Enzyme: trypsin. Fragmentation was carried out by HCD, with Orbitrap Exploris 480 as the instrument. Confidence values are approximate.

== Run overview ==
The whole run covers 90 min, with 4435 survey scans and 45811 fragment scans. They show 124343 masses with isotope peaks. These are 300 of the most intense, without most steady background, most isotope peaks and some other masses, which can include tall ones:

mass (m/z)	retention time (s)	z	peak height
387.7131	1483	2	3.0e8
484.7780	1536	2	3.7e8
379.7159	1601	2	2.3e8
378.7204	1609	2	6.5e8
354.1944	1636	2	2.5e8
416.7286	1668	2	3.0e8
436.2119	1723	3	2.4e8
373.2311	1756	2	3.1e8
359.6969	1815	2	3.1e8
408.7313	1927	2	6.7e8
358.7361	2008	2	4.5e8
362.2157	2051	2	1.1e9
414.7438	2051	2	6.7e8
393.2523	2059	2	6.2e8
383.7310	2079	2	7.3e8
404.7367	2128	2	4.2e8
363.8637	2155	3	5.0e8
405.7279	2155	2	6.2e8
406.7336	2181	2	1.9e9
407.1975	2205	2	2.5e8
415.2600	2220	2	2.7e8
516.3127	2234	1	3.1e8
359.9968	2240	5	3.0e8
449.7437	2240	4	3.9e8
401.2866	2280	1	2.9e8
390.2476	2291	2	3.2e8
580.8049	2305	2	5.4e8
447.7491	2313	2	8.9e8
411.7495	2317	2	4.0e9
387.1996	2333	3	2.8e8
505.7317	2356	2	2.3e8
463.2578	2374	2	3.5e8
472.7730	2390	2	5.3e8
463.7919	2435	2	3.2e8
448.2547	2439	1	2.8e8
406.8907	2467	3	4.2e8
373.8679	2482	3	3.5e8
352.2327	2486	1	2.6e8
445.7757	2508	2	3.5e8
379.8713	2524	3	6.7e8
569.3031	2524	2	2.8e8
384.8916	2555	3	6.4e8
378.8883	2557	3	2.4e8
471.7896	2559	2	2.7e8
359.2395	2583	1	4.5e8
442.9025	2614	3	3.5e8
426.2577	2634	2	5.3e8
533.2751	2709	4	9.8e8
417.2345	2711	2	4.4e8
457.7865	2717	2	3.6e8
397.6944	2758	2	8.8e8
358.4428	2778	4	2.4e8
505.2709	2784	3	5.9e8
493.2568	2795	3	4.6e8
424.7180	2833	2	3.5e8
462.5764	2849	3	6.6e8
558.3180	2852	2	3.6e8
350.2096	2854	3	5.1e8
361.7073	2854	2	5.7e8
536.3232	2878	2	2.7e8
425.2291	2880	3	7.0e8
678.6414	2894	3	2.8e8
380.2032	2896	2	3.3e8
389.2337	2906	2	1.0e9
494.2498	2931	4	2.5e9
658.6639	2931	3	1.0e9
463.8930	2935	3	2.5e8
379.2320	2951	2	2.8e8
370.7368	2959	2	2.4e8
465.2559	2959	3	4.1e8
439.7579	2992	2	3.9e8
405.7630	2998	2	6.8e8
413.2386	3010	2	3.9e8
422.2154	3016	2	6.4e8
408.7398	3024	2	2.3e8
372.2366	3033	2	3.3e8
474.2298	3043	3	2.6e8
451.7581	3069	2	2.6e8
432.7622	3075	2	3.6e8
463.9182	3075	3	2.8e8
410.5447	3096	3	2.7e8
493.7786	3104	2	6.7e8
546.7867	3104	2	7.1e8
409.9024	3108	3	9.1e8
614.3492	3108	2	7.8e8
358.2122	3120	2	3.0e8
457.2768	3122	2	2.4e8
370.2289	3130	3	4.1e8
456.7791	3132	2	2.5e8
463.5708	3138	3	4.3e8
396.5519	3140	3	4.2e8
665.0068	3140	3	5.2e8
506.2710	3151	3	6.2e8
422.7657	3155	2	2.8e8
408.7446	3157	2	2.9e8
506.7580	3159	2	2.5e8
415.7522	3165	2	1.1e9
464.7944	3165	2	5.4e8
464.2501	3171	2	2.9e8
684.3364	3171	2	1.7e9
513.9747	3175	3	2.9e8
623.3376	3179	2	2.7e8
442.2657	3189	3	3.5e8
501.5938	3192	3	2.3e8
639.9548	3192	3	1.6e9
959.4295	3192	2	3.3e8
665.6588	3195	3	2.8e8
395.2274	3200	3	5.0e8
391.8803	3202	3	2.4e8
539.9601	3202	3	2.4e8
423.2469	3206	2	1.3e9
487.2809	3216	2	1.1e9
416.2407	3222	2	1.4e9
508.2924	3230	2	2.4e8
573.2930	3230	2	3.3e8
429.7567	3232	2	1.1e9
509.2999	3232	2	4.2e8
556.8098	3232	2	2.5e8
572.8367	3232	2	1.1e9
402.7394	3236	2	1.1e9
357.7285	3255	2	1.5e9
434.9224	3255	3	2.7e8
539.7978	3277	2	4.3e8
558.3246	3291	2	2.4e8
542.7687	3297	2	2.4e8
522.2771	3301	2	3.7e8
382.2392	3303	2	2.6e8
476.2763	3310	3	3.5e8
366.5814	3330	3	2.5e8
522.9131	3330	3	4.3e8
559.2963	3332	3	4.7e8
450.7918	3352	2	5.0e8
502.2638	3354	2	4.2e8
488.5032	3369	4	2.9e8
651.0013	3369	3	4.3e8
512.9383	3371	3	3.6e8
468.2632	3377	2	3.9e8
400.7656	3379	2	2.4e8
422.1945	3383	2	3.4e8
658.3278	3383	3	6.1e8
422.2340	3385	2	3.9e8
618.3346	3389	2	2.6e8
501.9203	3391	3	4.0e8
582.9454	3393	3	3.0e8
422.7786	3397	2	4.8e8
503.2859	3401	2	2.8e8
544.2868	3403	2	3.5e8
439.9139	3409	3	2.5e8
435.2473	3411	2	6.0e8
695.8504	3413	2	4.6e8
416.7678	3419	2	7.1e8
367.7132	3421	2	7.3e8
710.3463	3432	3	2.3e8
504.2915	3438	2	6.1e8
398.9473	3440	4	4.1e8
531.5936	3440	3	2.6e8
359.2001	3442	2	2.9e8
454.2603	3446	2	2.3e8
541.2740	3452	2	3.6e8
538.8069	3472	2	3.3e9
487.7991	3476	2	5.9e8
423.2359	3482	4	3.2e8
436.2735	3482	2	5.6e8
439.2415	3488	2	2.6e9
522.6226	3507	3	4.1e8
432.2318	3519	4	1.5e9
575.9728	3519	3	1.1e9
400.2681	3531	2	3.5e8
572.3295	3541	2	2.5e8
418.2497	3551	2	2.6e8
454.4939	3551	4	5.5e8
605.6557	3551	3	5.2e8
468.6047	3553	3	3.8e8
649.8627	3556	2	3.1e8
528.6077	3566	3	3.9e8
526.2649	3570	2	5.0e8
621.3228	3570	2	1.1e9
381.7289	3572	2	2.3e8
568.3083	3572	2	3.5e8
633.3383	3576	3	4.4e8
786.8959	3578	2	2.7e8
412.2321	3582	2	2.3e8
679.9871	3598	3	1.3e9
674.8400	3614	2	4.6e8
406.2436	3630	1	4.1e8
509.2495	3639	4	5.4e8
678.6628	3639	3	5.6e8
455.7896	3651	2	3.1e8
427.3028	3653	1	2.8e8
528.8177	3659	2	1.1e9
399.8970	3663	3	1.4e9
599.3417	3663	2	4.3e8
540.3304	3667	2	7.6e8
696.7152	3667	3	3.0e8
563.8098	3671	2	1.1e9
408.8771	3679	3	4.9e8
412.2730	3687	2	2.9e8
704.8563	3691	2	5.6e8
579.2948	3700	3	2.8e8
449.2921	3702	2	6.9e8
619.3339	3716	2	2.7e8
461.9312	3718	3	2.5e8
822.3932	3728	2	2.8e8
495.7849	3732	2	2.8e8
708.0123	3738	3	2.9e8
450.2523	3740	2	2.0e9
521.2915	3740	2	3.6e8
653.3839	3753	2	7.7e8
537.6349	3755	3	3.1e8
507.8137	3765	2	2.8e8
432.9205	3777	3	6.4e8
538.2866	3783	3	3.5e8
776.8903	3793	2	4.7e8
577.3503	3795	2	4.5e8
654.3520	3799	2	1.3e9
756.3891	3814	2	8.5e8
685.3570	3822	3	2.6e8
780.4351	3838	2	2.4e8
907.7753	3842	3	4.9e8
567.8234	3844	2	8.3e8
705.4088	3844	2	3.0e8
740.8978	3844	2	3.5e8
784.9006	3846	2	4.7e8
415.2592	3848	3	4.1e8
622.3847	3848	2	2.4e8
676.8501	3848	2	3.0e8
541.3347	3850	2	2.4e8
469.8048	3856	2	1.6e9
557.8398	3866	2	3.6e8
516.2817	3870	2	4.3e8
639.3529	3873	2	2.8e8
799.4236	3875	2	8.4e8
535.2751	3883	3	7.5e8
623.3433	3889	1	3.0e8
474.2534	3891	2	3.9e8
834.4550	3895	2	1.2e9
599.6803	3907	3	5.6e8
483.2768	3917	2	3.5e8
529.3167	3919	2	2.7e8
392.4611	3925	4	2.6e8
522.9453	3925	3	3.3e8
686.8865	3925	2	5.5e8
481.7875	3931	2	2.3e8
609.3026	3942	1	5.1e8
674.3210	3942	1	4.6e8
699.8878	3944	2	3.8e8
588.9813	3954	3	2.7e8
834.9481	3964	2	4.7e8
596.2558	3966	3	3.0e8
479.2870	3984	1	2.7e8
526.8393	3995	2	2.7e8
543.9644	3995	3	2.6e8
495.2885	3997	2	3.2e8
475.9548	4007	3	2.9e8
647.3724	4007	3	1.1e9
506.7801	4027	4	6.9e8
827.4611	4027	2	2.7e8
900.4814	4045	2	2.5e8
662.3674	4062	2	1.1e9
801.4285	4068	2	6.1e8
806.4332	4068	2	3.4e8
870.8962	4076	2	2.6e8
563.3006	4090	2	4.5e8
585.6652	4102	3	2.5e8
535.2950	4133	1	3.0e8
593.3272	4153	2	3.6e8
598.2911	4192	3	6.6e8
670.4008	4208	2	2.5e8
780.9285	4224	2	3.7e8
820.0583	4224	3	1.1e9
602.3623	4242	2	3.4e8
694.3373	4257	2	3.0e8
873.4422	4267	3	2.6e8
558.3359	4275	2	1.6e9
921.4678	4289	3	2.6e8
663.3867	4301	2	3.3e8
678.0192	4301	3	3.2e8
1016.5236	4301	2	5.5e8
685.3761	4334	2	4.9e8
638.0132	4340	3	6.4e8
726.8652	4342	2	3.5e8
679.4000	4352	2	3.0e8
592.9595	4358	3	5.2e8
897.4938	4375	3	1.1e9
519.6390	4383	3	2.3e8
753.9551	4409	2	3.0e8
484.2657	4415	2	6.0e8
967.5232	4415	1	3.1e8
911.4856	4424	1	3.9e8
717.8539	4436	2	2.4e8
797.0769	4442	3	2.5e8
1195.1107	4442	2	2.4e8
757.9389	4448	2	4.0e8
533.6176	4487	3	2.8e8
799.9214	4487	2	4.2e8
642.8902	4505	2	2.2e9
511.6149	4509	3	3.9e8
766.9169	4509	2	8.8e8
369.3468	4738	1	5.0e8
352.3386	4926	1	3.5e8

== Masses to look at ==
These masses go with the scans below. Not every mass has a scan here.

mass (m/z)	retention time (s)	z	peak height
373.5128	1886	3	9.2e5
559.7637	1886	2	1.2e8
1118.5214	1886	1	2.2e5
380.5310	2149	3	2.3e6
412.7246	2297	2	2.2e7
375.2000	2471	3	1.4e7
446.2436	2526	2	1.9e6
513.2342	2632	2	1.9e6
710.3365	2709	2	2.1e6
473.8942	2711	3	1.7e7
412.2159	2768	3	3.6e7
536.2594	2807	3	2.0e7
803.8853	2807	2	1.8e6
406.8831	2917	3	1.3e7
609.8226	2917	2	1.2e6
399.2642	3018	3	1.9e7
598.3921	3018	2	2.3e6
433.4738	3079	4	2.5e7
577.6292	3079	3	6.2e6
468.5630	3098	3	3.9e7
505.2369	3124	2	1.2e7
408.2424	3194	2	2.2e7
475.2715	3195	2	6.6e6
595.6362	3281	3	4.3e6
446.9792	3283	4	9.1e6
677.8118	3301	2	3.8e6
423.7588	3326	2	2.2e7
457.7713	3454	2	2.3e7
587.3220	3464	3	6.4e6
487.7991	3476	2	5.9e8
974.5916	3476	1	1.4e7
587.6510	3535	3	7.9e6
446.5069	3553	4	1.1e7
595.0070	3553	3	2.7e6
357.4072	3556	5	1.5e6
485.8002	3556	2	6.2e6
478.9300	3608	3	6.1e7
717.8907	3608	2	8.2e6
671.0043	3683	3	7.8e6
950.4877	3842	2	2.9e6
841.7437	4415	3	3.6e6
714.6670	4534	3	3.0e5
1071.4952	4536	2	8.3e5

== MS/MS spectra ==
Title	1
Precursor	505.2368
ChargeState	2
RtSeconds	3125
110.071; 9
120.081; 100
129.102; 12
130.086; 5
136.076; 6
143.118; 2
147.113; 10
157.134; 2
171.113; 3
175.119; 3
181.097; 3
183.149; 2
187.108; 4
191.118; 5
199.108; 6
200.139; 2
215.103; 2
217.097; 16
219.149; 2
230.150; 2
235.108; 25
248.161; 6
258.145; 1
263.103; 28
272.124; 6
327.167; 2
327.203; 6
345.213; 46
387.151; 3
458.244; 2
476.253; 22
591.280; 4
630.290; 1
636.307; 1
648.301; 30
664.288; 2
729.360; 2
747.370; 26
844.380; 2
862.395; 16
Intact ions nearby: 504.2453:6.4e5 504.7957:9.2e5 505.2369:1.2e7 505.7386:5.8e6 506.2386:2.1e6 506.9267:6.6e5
Rank 1: FDVGDMPTK
How sure: 99%
Assignments: 147.113 is y1+ | 248.161 is y2+ | 345.213 is y3+ | 476.253 is y4+ | 591.280 is y5+ | 648.301 is y6+ | 747.370 is y7+ | 862.395 is y8+ | 263.103 is b2+ | 129.102 is y1-H2O+ | 130.086 is y1-NH3+ | 230.150 is y2-H2O+ | 327.203 is y3-H2O+ | 458.244 is y4-H2O+ | 630.290 is y6-H2O+ | 729.360 is y7-H2O+ | 844.380 is y8-H2O+ | 235.108 is a2+ | 171.113 is int(PT-CO) | 181.097 is int(PT-H2O) | 187.108 is int(DV-CO) | 199.108 is int(PT) | 215.103 is int(DV) | 272.124 is int(DVG) | 387.151 is int(DVGD) | 120.081 is imm. F

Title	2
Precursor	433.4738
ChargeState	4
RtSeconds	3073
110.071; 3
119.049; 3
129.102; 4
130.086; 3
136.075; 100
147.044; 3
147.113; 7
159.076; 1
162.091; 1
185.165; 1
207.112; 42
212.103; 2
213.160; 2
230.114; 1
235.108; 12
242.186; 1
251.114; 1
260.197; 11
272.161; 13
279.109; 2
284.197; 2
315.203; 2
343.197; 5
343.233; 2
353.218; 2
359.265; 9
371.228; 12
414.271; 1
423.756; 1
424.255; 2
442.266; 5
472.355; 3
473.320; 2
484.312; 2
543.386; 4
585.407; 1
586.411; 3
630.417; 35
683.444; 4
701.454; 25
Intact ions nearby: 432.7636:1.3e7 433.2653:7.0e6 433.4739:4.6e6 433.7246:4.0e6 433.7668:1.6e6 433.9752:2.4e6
Rank 1: LPALDEIHAGLHGHGGH
How sure: 60%
Assignments: 110.071 is imm. H
Likely co-fragmented peptide: YASAIVLK, 2+, precursor 432.76. Ions: 147.113 is y1+ | 235.108 is b2+ | 260.197 is y2+ | 359.265 is y3+ | 543.386 is y5+ | 630.417 is y6+ | 701.454 is y7+

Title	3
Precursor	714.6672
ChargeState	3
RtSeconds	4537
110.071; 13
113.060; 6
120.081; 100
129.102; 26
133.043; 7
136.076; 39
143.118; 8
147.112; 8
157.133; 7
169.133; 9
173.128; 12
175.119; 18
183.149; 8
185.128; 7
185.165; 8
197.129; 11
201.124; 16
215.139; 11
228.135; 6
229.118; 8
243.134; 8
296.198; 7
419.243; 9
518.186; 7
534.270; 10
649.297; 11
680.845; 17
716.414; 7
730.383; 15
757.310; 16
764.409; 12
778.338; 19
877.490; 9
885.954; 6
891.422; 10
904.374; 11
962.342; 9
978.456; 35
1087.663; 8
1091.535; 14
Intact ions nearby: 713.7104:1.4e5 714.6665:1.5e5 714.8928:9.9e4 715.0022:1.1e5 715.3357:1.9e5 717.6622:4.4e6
Rank 1: QGDPGSSQFFLSLEDDLMR
How sure: 99%
Assignments: 175.119 is y1+ | 419.243 is y3+ | 534.270 is y4+ | 649.297 is y5+ | 778.338 is y6+ | 891.422 is y7+ | 978.456 is y8+ | 1091.535 is y9+ | 757.310 is b8+ | 904.374 is b9+ | 173.128 is int(LS-CO) | 201.124 is int(LS) | 215.139 is int(LE-CO) | 229.118 is int(DL) | 243.134 is int(LE) | 120.081 is imm. F

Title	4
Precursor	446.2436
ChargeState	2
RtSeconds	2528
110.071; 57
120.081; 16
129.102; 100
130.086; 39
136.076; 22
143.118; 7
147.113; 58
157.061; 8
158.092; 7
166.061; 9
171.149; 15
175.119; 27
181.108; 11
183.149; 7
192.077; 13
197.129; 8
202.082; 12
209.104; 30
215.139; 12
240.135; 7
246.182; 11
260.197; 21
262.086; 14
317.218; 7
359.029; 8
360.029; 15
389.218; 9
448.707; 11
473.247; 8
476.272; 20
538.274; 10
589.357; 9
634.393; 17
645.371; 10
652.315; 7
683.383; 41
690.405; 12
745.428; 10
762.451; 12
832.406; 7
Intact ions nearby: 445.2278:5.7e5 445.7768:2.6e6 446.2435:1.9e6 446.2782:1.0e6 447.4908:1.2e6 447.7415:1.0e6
Rank 1: SNTISELK
How sure: 99%
Assignments: 147.113 is y1+ | 260.197 is y2+ | 476.272 is y4+ | 589.357 is y5+ | 690.405 is y6+ | 202.082 is b2+ | 129.102 is y1-H2O+ | 130.086 is y1-NH3+
Likely co-fragmented peptide: KQGFIAVK, 2+, precursor 445.78. Ions: 246.182 is y2+ | 317.218 is y3+ | 634.393 is y6+ | 645.371 is b6+ | 762.451 is y7+

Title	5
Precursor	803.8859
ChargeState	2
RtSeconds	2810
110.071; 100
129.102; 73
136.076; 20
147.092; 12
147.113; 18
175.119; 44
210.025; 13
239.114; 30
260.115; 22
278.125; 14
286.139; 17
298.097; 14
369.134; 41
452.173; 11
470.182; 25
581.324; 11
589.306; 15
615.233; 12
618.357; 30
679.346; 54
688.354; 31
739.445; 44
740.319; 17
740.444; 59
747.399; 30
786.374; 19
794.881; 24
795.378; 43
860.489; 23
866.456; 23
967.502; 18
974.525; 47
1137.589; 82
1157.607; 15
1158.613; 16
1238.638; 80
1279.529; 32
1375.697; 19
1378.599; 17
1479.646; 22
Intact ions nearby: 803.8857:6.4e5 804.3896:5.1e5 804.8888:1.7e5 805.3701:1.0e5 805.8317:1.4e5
Rank 1: AC[+57.0215]HTYNLETTQIR
How sure: 99%
Assignments: 175.119 is y1+ | 618.357 is y5+ | 747.399 is y6+ | 860.489 is y7+ | 974.525 is y8+ | 1137.589 is y9+ | 1238.638 is y10+ | 1375.697 is y11+ | 688.354 is y11++ | 369.134 is b3+ | 470.182 is b4+ | 679.346 is y11-H2O++ | 452.173 is b4-H2O+ | 615.233 is b5-H2O+ | 794.881 is parent-H2O++ | 795.378 is parent-NH3++ | 239.114 is int(HT) | 298.097 is int(C[+57.0215]H) | 110.071 is imm. H | 136.076 is imm. Y

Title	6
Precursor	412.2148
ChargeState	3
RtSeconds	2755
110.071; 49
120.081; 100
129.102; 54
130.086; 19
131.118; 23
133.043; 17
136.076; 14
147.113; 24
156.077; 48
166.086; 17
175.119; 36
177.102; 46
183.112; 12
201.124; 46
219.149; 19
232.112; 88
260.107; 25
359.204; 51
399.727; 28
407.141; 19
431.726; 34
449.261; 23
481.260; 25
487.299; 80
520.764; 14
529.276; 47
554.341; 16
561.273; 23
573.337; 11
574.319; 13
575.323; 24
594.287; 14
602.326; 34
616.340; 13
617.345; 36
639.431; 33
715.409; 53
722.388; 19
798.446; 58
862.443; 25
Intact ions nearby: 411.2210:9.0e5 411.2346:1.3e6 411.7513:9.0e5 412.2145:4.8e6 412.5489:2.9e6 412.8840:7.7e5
Rank 1: IC[+57.0215]VM[+15.9949]LDKPSR
How sure: 99%
Assignments: 175.119 is y1+ | 359.204 is y3+ | 487.299 is y4+ | 602.326 is y5+ | 715.409 is y6+ | 862.443 is y7+ | 431.726 is y7++ | 481.260 is y8++ | 561.273 is y9++ | 798.446 is y7-CH4SO+ | 399.727 is y7-CH4SO++ | 449.261 is y8-CH4SO++ | 529.276 is y9-CH4SO++ | 407.141 is int(C[+57.0215]VM[+15.9949]) | 133.043 is imm. C(cam)

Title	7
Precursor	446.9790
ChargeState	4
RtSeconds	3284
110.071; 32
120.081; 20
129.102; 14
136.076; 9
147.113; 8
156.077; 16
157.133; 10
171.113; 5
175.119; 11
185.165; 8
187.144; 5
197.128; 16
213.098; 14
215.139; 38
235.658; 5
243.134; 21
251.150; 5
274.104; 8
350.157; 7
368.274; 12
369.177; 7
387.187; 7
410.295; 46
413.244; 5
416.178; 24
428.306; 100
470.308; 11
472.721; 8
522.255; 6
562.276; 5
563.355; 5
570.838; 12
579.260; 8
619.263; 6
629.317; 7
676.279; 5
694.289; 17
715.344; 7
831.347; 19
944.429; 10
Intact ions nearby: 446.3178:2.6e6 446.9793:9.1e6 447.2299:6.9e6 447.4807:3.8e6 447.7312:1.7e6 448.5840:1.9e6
Rank 1: IEIGDTLVIHDTGAHGH
How sure: 99%
Assignments: 156.077 is y1+ | 213.098 is y2+ | 350.157 is y3+ | 579.260 is y6+ | 694.289 is y7+ | 831.347 is y8+ | 416.178 is y8++ | 944.429 is y9+ | 472.721 is y9++ | 522.255 is y10++ | 715.344 is y14++ | 243.134 is b2+ | 413.244 is b4+ | 629.317 is b6+ | 676.279 is y7-H2O+ | 215.139 is a2+ | 171.113 is int(IG) | 251.150 is int(IH) | 274.104 is int(GDT) | 387.187 is int(IGDT) | 110.071 is imm. H

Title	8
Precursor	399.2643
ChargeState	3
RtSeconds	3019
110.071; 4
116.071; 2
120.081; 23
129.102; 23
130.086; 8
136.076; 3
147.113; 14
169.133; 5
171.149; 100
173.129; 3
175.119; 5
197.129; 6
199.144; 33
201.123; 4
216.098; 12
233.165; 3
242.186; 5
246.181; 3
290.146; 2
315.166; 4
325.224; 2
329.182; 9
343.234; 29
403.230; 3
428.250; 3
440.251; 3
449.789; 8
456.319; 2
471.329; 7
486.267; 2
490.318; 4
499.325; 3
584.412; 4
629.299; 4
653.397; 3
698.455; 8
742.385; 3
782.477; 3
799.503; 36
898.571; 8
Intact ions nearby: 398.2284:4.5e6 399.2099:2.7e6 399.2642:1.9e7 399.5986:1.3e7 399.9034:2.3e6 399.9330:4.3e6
Rank 1: VVVVTNLKPVK
How sure: 99%
Assignments: 147.113 is y1+ | 246.181 is y2+ | 343.234 is y3+ | 471.329 is y4+ | 584.412 is y5+ | 698.455 is y6+ | 799.503 is y7+ | 898.571 is y8+ | 449.789 is y8++ | 499.325 is y9++ | 199.144 is b2+ | 129.102 is y1-H2O+ | 130.086 is y1-NH3+ | 325.224 is y3-H2O+ | 782.477 is y7-NH3+ | 490.318 is y9-H2O++ | 171.149 is a2+ | 169.133 is int(PV-CO) | 173.129 is int(VT-CO) | 197.129 is int(PV) | 201.123 is int(VT) | 216.098 is int(TN) | 242.186 is int(LK) | 315.166 is int(VTN) | 329.182 is int(TNL) | 428.250 is int(VTNL)

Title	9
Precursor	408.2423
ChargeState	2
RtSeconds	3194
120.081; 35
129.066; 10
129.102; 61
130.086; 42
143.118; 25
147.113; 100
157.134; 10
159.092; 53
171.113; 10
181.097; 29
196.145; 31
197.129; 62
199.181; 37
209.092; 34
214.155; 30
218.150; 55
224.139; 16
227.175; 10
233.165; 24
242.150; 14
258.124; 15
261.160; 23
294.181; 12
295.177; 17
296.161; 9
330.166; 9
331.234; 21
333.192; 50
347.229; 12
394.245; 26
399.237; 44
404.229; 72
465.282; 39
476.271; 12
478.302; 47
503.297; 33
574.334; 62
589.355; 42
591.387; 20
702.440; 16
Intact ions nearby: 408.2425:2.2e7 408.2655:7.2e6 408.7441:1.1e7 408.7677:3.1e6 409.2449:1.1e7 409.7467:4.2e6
Rank 1: QLAVAWK
How sure: 99%
Assignments: 147.113 is y1+ | 333.192 is y2+ | 404.229 is y3+ | 503.297 is y4+ | 574.334 is y5+ | 242.150 is b2+ | 129.102 is y1-H2O+ | 130.086 is y1-NH3+ | 224.139 is b2-H2O+ | 295.177 is b3-H2O+ | 296.161 is b3-NH3+ | 394.245 is b4-H2O+ | 465.282 is b5-H2O+ | 214.155 is a2+ | 399.237 is parent-H2O++ | 143.118 is int(AV-CO) | 171.113 is int(AV) | 258.124 is int(AW) | 159.092 is imm. W

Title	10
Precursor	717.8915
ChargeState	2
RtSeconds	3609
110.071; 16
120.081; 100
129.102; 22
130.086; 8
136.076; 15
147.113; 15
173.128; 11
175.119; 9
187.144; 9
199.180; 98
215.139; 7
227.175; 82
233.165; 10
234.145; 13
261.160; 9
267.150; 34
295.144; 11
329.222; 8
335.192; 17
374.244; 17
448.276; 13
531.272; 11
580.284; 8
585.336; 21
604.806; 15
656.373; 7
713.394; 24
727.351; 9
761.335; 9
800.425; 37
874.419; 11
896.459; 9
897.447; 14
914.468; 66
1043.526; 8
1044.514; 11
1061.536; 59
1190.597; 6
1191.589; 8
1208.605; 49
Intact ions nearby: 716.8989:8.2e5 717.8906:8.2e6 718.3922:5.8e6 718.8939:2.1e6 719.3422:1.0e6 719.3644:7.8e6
Rank 1: LLFFNSGAHLTSK
How sure: 99%
Assignments: 147.113 is y1+ | 234.145 is y2+ | 335.192 is y3+ | 448.276 is y4+ | 585.336 is y5+ | 656.373 is y6+ | 713.394 is y7+ | 800.425 is y8+ | 914.468 is y9+ | 1061.536 is y10+ | 531.272 is y10++ | 1208.605 is y11+ | 604.806 is y11++ | 227.175 is b2+ | 374.244 is b3+ | 129.102 is y1-H2O+ | 130.086 is y1-NH3+ | 896.459 is y9-H2O+ | 897.447 is y9-NH3+ | 1043.526 is y10-H2O+ | 1044.514 is y10-NH3+ | 1190.597 is y11-H2O+ | 1191.589 is y11-NH3+ | 199.180 is a2+ | 187.144 is int(LT-CO) | 215.139 is int(LT) | 233.165 is int(LF-CO) | 261.160 is int(LF) | 267.150 is int(FF-CO) | 295.144 is int(FF) | 110.071 is imm. H | 120.081 is imm. F

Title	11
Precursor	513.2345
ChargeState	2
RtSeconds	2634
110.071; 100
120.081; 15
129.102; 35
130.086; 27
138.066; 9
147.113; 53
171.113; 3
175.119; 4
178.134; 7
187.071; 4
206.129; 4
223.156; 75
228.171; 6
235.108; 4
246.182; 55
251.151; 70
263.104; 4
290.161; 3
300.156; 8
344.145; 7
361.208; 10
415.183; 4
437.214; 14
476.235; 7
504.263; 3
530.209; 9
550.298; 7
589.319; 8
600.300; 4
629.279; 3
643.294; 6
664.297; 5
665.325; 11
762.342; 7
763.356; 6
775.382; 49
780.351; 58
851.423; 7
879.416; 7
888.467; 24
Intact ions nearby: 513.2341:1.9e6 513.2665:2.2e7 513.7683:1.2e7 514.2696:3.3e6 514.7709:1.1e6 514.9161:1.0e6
Compared with scan 1, this peptide measures about 16.00 Da heavier. Recurring here: that scan's b2+ and y1+. Shifted by that mass: scan 1's y6+ to 664.297, y7+ to 763.356.
Rank 1: FDVGDM[+15.9949]PTK
How sure: 90%
Assignments: 147.113 is y1+ | 664.297 is y6+ | 763.356 is y7+ | 263.104 is b2+ | 129.102 is y1-H2O+ | 130.086 is y1-NH3+ | 600.300 is y6-CH4SO+ | 235.108 is a2+ | 120.081 is imm. F

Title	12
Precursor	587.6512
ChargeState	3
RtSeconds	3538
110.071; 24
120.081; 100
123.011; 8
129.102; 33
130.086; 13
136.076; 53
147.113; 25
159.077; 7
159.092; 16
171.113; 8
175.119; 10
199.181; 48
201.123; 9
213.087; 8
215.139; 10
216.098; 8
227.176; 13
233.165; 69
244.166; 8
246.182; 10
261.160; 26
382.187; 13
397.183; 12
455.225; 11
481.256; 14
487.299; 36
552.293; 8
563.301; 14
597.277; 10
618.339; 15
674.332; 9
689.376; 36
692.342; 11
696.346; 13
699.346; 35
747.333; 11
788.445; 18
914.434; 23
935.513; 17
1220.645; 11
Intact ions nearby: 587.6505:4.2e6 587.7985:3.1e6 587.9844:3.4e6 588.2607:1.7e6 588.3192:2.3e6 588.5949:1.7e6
Rank 1: IIEGQN[+0.9840]GLFVAMPSRK
How sure: 95%
Assignments: 147.113 is y1+ | 487.299 is y4+ | 618.339 is y5+ | 689.376 is y6+ | 788.445 is y7+ | 935.513 is y8+ | 1220.645 is y11+ | 227.176 is b2+ | 129.102 is y1-H2O+ | 130.086 is y1-NH3+ | 199.181 is a2+ | 171.113 is int(GL) | 233.165 is int(LF-CO) | 261.160 is int(LF) | 120.081 is imm. F

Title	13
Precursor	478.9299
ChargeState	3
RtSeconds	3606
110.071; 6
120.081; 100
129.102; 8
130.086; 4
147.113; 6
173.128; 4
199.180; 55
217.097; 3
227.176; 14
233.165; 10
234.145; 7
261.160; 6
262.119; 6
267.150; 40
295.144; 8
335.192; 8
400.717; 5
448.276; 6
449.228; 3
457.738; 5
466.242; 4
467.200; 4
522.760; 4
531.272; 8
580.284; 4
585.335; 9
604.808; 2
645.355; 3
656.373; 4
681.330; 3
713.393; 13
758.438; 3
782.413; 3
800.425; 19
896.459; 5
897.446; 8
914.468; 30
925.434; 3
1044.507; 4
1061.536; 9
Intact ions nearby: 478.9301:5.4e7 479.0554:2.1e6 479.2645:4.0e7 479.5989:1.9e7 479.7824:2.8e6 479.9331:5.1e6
Same neutral mass as scan 10, in a different charge state and at about the same time. Recurring here: that scan's y5+, y6+, y7+, y8+, y9+, y10+, y10++ and y11++.
Rank 1: LLFFNSGAHLTSK
How sure: 99%
Assignments: 147.113 is y1+ | 234.145 is y2+ | 335.192 is y3+ | 448.276 is y4+ | 585.335 is y5+ | 656.373 is y6+ | 713.393 is y7+ | 800.425 is y8+ | 400.717 is y8++ | 914.468 is y9+ | 457.738 is y9++ | 1061.536 is y10+ | 531.272 is y10++ | 604.808 is y11++ | 227.176 is b2+ | 129.102 is y1-H2O+ | 130.086 is y1-NH3+ | 782.413 is y8-H2O+ | 896.459 is y9-H2O+ | 897.446 is y9-NH3+ | 449.228 is y9-NH3++ | 1044.507 is y10-NH3+ | 522.760 is y10-NH3++ | 199.180 is a2+ | 233.165 is int(LF-CO) | 261.160 is int(LF) | 262.119 is int(FN) | 267.150 is int(FF-CO) | 295.144 is int(FF) | 110.071 is imm. H | 120.081 is imm. F

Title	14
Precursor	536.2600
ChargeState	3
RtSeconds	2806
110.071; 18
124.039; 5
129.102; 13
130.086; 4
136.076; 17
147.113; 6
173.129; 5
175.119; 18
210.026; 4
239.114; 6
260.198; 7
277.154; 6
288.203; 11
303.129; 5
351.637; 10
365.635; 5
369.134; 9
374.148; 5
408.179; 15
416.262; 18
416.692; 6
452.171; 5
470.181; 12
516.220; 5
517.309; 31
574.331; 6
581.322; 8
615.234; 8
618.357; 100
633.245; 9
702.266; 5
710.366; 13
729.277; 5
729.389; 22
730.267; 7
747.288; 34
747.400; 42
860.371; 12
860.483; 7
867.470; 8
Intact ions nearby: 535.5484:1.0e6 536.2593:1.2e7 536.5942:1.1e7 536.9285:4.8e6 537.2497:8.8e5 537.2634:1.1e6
Same neutral mass as scan 5, at another charge and at about the same time. Shared peaks include scan 5's b3+, b4+, y1+, y5+, y6+ and y7+.
Rank 1: AC[+57.0215]HTYNLETTQIR
How sure: 99%
Assignments: 175.119 is y1+ | 288.203 is y2+ | 416.262 is y3+ | 517.309 is y4+ | 618.357 is y5+ | 747.400 is y6+ | 860.483 is y7+ | 369.134 is b3+ | 470.181 is b4+ | 633.245 is b5+ | 747.288 is b6+ | 374.148 is b6++ | 860.371 is b7+ | 729.389 is y6-H2O+ | 452.171 is b4-H2O+ | 615.234 is b5-H2O+ | 729.277 is b6-H2O+ | 730.267 is b6-NH3+ | 365.635 is b6-NH3++ | 239.114 is int(HT) | 516.220 is int(HTYN) | 110.071 is imm. H | 136.076 is imm. Y

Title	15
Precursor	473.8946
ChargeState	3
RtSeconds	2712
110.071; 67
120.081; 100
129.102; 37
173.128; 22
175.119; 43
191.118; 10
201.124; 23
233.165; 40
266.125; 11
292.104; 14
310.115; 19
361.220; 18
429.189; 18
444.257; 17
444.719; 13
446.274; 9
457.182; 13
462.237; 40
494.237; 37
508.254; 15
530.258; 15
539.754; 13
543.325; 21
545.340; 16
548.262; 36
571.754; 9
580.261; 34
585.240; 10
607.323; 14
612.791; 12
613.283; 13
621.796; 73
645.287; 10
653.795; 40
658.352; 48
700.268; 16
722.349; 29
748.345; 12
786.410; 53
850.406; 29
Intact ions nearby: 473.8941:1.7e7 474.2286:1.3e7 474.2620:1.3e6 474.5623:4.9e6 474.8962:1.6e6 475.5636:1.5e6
Rank 1: IFGDHQDVM[+15.9949]SVR
How sure: 99%
Assignments: 175.119 is y1+ | 361.220 is y3+ | 508.254 is y4+ | 607.323 is y5+ | 722.349 is y6+ | 850.406 is y7+ | 494.237 is y8++ | 580.261 is y10++ | 653.795 is y11++ | 444.257 is y4-CH4SO+ | 543.325 is y5-CH4SO+ | 658.352 is y6-CH4SO+ | 786.410 is y7-CH4SO+ | 462.237 is y8-CH4SO++ | 548.262 is y10-CH4SO++ | 571.754 is y10-NH3++ | 621.796 is y11-CH4SO++ | 645.287 is y11-NH3++ | 233.165 is a2+ | 266.125 is int(HQ) | 310.115 is int(GDH) | 457.182 is int(FGDH) | 110.071 is imm. H | 120.081 is imm. F

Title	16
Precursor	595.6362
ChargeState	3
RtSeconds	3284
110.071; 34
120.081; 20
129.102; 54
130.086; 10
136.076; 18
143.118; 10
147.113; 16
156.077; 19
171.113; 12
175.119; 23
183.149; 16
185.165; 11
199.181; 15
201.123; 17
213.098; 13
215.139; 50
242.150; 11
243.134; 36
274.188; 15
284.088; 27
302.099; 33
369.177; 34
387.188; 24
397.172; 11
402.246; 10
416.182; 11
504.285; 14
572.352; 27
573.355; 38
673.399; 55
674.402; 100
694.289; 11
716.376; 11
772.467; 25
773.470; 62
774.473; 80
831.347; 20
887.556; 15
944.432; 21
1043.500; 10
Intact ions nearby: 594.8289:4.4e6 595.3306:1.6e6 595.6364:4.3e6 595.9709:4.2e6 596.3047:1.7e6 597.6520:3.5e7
The same neutral mass as scan 7, in a different charge state and at about the same time. Shared peaks include scan 7's b2+, y1+, y2+, y7+, y8+, y8++ and y9+.
Rank 1: IEIGDTLVIHDTGAHGH
How sure: 90%
Assignments: 156.077 is y1+ | 213.098 is y2+ | 694.289 is y7+ | 831.347 is y8+ | 416.182 is y8++ | 944.432 is y9+ | 1043.500 is y10+ | 243.134 is b2+ | 215.139 is a2+ | 387.188 is int(IGDT) | 110.071 is imm. H

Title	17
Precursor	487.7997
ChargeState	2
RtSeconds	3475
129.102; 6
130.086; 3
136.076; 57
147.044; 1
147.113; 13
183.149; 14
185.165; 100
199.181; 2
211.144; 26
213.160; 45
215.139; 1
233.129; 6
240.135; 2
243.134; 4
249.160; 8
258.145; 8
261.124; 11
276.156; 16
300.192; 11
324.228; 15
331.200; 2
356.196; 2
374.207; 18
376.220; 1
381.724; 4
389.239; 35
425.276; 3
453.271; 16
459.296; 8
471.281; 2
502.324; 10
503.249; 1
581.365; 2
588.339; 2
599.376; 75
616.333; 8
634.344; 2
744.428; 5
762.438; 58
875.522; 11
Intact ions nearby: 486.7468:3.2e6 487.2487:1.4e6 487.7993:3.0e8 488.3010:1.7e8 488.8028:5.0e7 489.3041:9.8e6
Rank 1: VLYPIIEK
How sure: 99%
Assignments: 147.113 is y1+ | 276.156 is y2+ | 389.239 is y3+ | 502.324 is y4+ | 599.376 is y5+ | 300.192 is y5++ | 762.438 is y6+ | 381.724 is y6++ | 875.522 is y7+ | 213.160 is b2+ | 376.220 is b3+ | 129.102 is y1-H2O+ | 130.086 is y1-NH3+ | 258.145 is y2-H2O+ | 581.365 is y5-H2O+ | 744.428 is y6-H2O+ | 185.165 is a2+ | 183.149 is int(PI-CO) | 211.144 is int(PI) | 215.139 is int(IE-CO) | 233.129 is int(YP-CO) | 243.134 is int(IE) | 261.124 is int(YP) | 324.228 is int(PII) | 374.207 is int(LYP) | 453.271 is int(PIIE) | 136.076 is imm. Y

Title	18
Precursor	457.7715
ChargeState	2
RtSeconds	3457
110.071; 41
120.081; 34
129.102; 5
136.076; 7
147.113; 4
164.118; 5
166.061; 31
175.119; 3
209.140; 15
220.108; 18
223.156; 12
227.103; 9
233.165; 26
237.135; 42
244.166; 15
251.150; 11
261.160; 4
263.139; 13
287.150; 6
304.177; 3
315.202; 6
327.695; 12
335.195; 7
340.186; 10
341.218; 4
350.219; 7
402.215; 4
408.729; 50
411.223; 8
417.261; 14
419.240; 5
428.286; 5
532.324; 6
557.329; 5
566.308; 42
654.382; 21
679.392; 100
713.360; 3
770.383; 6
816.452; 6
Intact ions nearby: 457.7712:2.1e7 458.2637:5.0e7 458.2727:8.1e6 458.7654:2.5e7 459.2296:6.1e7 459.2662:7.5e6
Rank 1: LFPEIAPK
How sure: 99%
Assignments: 147.113 is y1+ | 244.166 is y2+ | 315.202 is y3+ | 428.286 is y4+ | 557.329 is y5+ | 654.382 is y6+ | 327.695 is y6++ | 261.160 is b2+ | 129.102 is y1-H2O+ | 233.165 is a2+ | 340.186 is int(PEI) | 411.223 is int(PEIA) | 120.081 is imm. F

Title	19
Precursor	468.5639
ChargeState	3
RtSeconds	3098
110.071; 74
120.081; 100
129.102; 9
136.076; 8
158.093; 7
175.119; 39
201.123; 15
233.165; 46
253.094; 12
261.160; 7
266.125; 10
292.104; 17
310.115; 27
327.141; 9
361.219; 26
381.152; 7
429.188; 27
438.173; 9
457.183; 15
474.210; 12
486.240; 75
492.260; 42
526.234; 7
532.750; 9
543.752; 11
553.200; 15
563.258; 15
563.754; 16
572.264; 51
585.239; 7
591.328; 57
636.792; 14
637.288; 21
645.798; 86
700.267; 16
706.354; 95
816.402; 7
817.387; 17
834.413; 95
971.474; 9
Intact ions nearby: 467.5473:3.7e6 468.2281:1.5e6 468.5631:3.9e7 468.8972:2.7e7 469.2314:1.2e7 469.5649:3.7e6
Relative to scan 15, the neutral mass is about 15.99 Da lighter. Shared peaks include scan 15's y1+ and y3+. Shifted by that mass, divided by the ion's charge: scan 15's y4+ to 492.260, y5+ to 591.328, y6+ to 706.354, y7+ to 834.413, y8++ to 486.240.
Rank 1: IFGDHQDVMSVR
How sure: 99%
Assignments: 175.119 is y1+ | 361.219 is y3+ | 492.260 is y4+ | 591.328 is y5+ | 706.354 is y6+ | 834.413 is y7+ | 971.474 is y8+ | 486.240 is y8++ | 543.752 is y9++ | 572.264 is y10++ | 645.798 is y11++ | 261.160 is b2+ | 158.093 is y1-NH3+ | 816.402 is y7-H2O+ | 817.387 is y7-NH3+ | 563.258 is y10-H2O++ | 563.754 is y10-NH3++ | 636.792 is y11-H2O++ | 637.288 is y11-NH3++ | 233.165 is a2+ | 253.094 is int(DH) | 266.125 is int(HQ) | 310.115 is int(GDH) | 381.152 is int(DHQ) | 438.173 is int(GDHQ) | 457.183 is int(FGDH) | 110.071 is imm. H | 120.081 is imm. F

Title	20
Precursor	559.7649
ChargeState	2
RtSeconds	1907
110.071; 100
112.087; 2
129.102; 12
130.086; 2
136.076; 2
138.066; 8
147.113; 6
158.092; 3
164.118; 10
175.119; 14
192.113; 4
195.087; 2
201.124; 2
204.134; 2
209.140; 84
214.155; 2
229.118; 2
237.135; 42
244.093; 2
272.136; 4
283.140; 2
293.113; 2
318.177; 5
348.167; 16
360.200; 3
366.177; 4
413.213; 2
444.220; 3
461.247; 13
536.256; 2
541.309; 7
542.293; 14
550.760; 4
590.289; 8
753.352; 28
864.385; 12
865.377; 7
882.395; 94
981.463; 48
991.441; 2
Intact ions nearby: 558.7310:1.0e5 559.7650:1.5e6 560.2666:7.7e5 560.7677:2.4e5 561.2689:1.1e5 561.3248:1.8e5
Rank 1: HGNNLYESGK
How sure: 99%
Assignments: 147.113 is y1+ | 204.134 is y2+ | 981.463 is y9+ | 195.087 is b2+ | 536.256 is b5+ | 129.102 is y1-H2O+ | 130.086 is y1-NH3+ | 550.760 is parent-H2O++ | 110.071 is imm. H | 136.076 is imm. Y

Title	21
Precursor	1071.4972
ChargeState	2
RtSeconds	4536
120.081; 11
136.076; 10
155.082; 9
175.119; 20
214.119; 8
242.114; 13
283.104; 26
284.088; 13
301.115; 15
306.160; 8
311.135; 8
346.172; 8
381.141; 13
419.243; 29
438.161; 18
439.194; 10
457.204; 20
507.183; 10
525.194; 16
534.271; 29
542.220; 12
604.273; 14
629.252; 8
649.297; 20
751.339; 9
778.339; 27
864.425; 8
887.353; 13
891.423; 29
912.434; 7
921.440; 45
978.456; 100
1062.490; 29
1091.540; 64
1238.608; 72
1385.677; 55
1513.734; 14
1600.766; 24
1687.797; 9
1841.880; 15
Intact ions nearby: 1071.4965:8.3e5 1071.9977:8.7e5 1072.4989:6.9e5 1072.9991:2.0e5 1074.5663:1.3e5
Same neutral mass as scan 3, at another charge and at about the same time. Shared peaks include scan 3's y1+, y3+, y4+, y5+, y6+, y7+, y8+ and y9+.
Rank 1: QGDPGSSQFFLSLEDDLMR
How sure: 99%
Assignments: 175.119 is y1+ | 306.160 is y2+ | 419.243 is y3+ | 534.271 is y4+ | 649.297 is y5+ | 778.339 is y6+ | 891.423 is y7+ | 978.456 is y8+ | 1091.540 is y9+ | 1238.608 is y10+ | 1385.677 is y11+ | 1513.734 is y12+ | 1600.766 is y13+ | 1687.797 is y14+ | 1841.880 is y16+ | 921.440 is y16++ | 301.115 is b3+ | 542.220 is b6+ | 629.252 is b7+ | 912.434 is y16-H2O++ | 283.104 is b3-H2O+ | 284.088 is b3-NH3+ | 381.141 is b4-NH3+ | 438.161 is b5-NH3+ | 525.194 is b6-NH3+ | 887.353 is b9-NH3+ | 1062.490 is parent-H2O++ | 155.082 is int(PG) | 242.114 is int(PGS) | 457.204 is int(PGSSQ) | 604.273 is int(PGSSQF) | 120.081 is imm. F

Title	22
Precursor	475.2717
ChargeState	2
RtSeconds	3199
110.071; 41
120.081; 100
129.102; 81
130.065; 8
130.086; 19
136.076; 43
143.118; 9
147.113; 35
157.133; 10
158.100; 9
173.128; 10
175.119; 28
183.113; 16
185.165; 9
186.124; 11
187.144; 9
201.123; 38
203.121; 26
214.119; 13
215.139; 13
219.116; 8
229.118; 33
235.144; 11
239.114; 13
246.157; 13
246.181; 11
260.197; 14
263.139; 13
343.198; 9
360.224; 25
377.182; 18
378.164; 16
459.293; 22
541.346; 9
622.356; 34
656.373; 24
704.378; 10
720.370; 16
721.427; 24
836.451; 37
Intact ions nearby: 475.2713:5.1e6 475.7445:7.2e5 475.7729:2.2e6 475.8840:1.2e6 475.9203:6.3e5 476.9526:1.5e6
Rank 1: IDVYVNVK
How sure: 99%
Assignments: 147.113 is y1+ | 246.181 is y2+ | 360.224 is y3+ | 459.293 is y4+ | 622.356 is y5+ | 721.427 is y6+ | 836.451 is y7+ | 229.118 is b2+ | 129.102 is y1-H2O+ | 130.086 is y1-NH3+ | 343.198 is y3-NH3+ | 201.123 is a2+ | 377.182 is int(YVN) | 378.164 is int(DVY) | 136.076 is imm. Y

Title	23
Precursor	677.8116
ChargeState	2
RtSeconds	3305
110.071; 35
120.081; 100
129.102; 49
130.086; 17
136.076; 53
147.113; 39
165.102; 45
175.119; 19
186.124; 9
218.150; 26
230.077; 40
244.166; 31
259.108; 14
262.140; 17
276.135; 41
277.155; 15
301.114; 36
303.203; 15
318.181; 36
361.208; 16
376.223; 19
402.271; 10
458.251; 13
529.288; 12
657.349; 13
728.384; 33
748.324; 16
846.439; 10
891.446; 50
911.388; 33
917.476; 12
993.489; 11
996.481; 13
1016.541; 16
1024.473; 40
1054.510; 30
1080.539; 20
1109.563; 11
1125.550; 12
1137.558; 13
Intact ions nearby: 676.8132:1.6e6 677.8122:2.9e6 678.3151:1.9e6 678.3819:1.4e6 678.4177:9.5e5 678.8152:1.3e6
Rank 1: NDAYYAQAPWR
How sure: 99%
Assignments: 175.119 is y1+ | 458.251 is y3+ | 529.288 is y4+ | 657.349 is y5+ | 728.384 is y6+ | 891.446 is y7+ | 1054.510 is y8+ | 1125.550 is y9+ | 230.077 is b2+ | 301.114 is b3+ | 136.076 is imm. Y

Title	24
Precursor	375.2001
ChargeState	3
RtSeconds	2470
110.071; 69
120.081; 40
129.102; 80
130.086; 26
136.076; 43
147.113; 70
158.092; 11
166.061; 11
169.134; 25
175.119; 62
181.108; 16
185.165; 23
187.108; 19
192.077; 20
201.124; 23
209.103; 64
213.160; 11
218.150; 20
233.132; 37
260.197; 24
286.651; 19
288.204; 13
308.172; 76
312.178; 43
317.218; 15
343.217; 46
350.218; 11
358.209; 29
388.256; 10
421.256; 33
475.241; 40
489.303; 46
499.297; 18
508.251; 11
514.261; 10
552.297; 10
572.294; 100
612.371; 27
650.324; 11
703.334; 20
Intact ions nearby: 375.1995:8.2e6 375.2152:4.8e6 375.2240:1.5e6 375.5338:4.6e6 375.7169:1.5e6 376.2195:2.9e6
Rank 1: AHVIMPYHR
How sure: 99%
Assignments: 175.119 is y1+ | 312.178 is y2+ | 475.241 is y3+ | 572.294 is y4+ | 286.651 is y4++ | 703.334 is y5+ | 209.103 is b2+ | 308.172 is b3+ | 421.256 is b4+ | 552.297 is b5+ | 158.092 is y1-NH3+ | 181.108 is a2+ | 185.165 is int(VI-CO) | 213.160 is int(VI) | 350.218 is int(HVI) | 110.071 is imm. H | 136.076 is imm. Y

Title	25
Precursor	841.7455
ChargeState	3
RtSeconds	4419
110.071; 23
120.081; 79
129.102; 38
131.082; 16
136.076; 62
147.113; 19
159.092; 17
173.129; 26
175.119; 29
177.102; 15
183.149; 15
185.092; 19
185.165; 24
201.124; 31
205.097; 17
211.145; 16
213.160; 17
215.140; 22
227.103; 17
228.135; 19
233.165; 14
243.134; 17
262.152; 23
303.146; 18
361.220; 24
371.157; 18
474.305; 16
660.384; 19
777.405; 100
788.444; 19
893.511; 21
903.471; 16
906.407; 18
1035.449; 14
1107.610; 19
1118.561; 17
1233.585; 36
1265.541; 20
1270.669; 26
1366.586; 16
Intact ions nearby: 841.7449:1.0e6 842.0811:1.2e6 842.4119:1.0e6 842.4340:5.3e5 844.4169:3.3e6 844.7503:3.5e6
Rank 1: VLTNFDLEQMVDTNDQWIVSR
How sure: 99%
Assignments: 175.119 is y1+ | 262.152 is y2+ | 361.220 is y3+ | 474.305 is y4+ | 660.384 is y5+ | 788.444 is y6+ | 903.471 is y7+ | 1118.561 is y9+ | 1233.585 is y10+ | 213.160 is b2+ | 185.165 is a2+ | 120.081 is imm. F | 159.092 is imm. W

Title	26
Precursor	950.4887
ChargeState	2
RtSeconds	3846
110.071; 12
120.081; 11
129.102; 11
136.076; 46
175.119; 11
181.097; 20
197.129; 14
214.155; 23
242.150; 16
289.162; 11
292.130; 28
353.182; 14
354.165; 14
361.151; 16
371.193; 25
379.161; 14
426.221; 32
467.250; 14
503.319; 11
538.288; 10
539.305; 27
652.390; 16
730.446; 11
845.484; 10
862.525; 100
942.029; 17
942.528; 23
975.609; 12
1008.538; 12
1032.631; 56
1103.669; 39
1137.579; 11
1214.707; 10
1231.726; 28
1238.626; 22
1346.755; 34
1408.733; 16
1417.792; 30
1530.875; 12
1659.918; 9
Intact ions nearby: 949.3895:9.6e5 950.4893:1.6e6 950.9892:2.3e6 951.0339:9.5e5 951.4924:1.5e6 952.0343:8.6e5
Rank 1: YQSLGLTEYDAGVLTAAK
How sure: 99%
Assignments: 503.319 is y5+ | 730.446 is y8+ | 1008.538 is y10+ | 1137.579 is y11+ | 1238.626 is y12+ | 1408.733 is y14+ | 292.130 is b2+ | 379.161 is b3+ | 129.102 is y1-H2O+ | 361.151 is b3-H2O+ | 136.076 is imm. Y

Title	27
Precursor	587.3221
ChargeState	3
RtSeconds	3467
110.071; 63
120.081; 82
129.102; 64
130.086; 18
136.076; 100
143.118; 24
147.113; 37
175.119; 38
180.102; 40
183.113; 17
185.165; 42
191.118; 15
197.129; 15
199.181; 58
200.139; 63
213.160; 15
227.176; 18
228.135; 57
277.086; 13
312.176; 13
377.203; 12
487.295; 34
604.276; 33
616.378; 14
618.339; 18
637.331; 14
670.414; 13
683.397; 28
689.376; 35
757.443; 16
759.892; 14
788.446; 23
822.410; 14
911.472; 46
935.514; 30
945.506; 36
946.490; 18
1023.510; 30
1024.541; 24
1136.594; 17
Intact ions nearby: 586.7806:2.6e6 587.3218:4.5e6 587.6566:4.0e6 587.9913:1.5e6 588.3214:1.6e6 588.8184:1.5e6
Against scan 12, this peptide measures about 0.99 Da lighter. Shared peaks include that scan's b2+, y1+, y4+, y5+, y6+, y7+ and y8+.
Rank 1: IIEGQNGLFVAMPSRK
How sure: 90%
Assignments: 147.113 is y1+ | 487.295 is y4+ | 618.339 is y5+ | 689.376 is y6+ | 788.446 is y7+ | 935.514 is y8+ | 227.176 is b2+ | 129.102 is y1-H2O+ | 130.086 is y1-NH3+ | 637.331 is b6-H2O+ | 199.181 is a2+ | 120.081 is imm. F

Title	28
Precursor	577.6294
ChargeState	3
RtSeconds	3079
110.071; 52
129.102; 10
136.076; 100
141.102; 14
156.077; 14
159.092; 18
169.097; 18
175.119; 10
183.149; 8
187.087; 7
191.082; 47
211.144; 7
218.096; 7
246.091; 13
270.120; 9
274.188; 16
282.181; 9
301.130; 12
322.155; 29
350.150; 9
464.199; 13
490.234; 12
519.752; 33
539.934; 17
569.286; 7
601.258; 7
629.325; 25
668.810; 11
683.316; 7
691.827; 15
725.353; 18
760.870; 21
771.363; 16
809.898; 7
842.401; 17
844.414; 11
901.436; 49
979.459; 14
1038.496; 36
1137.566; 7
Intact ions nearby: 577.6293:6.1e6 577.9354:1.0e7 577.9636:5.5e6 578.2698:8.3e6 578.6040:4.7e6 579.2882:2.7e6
Rank 1: LPALDEIHAGLHGHGGH
How sure: 99%
Assignments: 156.077 is y1+ | 270.120 is y3+ | 464.199 is y5+ | 601.258 is y6+ | 301.130 is y6++ | 771.363 is y8+ | 842.401 is y9+ | 979.459 is y10+ | 490.234 is y10++ | 668.810 is y13++ | 725.353 is y14++ | 760.870 is y15++ | 539.934 is y16+++ | 211.144 is b2+ | 282.181 is b3+ | 183.149 is a2+ | 110.071 is imm. H
Likely co-fragmented peptide: YWNMVHGNTPEEVR, 3+, precursor 577.94. Ions: 175.119 is y1+ | 274.188 is y2+ | 350.150 is b2+ | 629.325 is y5+ | 844.414 is y7+ | 901.436 is y8+ | 1038.496 is y9+ | 1137.566 is y10+

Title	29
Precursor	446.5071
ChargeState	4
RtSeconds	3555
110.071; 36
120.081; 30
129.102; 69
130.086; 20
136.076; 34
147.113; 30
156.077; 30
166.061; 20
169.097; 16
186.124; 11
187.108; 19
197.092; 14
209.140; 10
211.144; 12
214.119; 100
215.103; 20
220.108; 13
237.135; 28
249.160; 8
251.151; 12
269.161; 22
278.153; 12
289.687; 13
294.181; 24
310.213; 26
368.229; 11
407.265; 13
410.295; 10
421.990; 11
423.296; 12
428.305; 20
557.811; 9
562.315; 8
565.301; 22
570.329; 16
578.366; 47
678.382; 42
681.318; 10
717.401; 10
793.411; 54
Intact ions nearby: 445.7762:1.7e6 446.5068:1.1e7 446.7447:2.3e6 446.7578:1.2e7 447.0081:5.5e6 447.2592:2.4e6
Rank 1: VHLFRPFSTKYLFK
How sure: 90%
Assignments: 147.113 is y1+ | 294.181 is y2+ | 407.265 is y3+ | 570.329 is y4+ | 717.401 is y11++ | 237.135 is b2+ | 129.102 is y1-H2O+ | 130.086 is y1-NH3+ | 209.140 is a2+ | 110.071 is imm. H | 120.081 is imm. F | 136.076 is imm. Y

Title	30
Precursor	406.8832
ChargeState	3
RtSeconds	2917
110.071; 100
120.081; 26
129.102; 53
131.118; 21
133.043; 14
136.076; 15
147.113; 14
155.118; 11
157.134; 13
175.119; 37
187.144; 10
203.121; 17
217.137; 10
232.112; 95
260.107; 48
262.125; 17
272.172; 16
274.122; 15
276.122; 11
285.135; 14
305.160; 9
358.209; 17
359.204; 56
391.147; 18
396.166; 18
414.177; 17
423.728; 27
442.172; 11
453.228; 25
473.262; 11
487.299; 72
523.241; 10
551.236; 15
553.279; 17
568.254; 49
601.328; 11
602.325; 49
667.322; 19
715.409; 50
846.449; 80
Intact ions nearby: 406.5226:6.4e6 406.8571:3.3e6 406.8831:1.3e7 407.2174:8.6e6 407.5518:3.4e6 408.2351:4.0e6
Against scan 6, this peptide measures about 15.99 Da lighter. The peaks in common include scan 6's y1+, y3+, y4+, y5+ and y6+. Shifted by that mass, divided by the ion's charge: that scan's y7+ to 846.449, y7++ to 423.728, y8++ to 473.262, y9++ to 553.279.
Rank 1: IC[+57.0215]VMLDKPSR
How sure: 99%
Assignments: 175.119 is y1+ | 359.204 is y3+ | 487.299 is y4+ | 602.325 is y5+ | 715.409 is y6+ | 358.209 is y6++ | 846.449 is y7+ | 423.728 is y7++ | 473.262 is y8++ | 553.279 is y9++ | 274.122 is b2+ | 391.147 is int(C[+57.0215]VM) | 133.043 is imm. C(cam)

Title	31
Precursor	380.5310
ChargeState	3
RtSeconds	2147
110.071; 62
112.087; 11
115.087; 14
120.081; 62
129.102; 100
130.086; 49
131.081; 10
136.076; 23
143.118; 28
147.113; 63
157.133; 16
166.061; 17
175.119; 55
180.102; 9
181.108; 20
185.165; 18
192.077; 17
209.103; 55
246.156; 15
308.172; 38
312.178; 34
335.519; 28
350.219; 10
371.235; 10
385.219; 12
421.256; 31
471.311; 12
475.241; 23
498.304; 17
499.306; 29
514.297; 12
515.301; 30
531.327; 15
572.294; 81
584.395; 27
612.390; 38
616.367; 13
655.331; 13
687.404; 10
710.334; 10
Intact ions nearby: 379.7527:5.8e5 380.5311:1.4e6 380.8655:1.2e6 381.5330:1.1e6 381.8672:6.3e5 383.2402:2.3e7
Against scan 24, this peptide measures about 15.99 Da heavier. Recurring here: scan 24's b2+, b3+, b4+, y1+, y2+, y3+ and y4+.
Rank 1: AHVIM[+15.9949]PYHR
How sure: 99%
Assignments: 175.119 is y1+ | 312.178 is y2+ | 475.241 is y3+ | 572.294 is y4+ | 209.103 is b2+ | 308.172 is b3+ | 421.256 is b4+ | 655.331 is y5-CH4SO+ | 181.108 is a2+ | 350.219 is int(HVI) | 110.071 is imm. H | 112.087 is imm. R-NH3 | 136.076 is imm. Y

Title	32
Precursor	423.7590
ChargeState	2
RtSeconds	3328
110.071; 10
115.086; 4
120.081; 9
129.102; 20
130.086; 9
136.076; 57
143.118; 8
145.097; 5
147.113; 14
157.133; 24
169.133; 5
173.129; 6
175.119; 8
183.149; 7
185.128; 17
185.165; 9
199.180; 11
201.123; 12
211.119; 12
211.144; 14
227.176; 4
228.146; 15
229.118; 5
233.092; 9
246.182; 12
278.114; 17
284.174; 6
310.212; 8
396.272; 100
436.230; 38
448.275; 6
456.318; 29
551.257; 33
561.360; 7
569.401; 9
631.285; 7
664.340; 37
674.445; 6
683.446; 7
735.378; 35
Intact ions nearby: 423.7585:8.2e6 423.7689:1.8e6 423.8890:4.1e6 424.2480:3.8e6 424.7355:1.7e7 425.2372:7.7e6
Rank 1: YNIPIVK
How sure: 95%
Assignments: 147.113 is y1+ | 246.182 is y2+ | 456.318 is y4+ | 569.401 is y5+ | 683.446 is y6+ | 278.114 is b2+ | 129.102 is y1-H2O+ | 130.086 is y1-NH3+ | 310.212 is int(PIV) | 136.076 is imm. Y

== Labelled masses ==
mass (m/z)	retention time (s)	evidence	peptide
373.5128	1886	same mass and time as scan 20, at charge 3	HGNNLYESGK
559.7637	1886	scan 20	HGNNLYESGK
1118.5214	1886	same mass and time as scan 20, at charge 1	HGNNLYESGK
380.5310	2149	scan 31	AHVIM[+15.9949]PYHR
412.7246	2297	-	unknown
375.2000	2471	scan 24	AHVIMPYHR
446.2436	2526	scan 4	SNTISELK
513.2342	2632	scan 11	FDVGDM[+15.9949]PTK
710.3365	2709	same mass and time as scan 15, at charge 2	IFGDHQDVM[+15.9949]SVR
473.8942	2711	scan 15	IFGDHQDVM[+15.9949]SVR
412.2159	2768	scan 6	IC[+57.0215]VM[+15.9949]LDKPSR
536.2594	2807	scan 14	AC[+57.0215]HTYNLETTQIR
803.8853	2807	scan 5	AC[+57.0215]HTYNLETTQIR
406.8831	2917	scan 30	IC[+57.0215]VMLDKPSR
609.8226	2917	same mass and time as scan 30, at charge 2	IC[+57.0215]VMLDKPSR
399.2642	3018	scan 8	VVVVTNLKPVK
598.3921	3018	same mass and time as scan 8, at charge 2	VVVVTNLKPVK
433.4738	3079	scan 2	LPALDEIHAGLHGHGGH (uncertain)
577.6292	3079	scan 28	LPALDEIHAGLHGHGGH
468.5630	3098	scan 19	IFGDHQDVMSVR
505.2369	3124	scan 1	FDVGDMPTK
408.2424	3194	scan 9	QLAVAWK
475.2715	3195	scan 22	IDVYVNVK
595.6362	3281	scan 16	IEIGDTLVIHDTGAHGH
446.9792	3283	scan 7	IEIGDTLVIHDTGAHGH
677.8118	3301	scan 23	NDAYYAQAPWR
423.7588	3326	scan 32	YNIPIVK
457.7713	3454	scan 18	LFPEIAPK
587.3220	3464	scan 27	IIEGQNGLFVAMPSRK
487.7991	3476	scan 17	VLYPIIEK
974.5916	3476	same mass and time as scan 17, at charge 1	VLYPIIEK
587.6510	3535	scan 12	IIEGQN[+0.9840]GLFVAMPSRK
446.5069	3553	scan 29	VHLFRPFSTKYLFK
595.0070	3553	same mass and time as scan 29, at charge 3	VHLFRPFSTKYLFK
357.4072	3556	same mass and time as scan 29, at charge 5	VHLFRPFSTKYLFK
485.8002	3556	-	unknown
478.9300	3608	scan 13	LLFFNSGAHLTSK
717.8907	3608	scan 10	LLFFNSGAHLTSK
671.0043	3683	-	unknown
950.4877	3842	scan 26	YQSLGLTEYDAGVLTAAK
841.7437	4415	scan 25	VLTNFDLEQMVDTNDQWIVSR
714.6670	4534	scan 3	QGDPGSSQFFLSLEDDLMR
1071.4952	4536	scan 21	QGDPGSSQFFLSLEDDLMR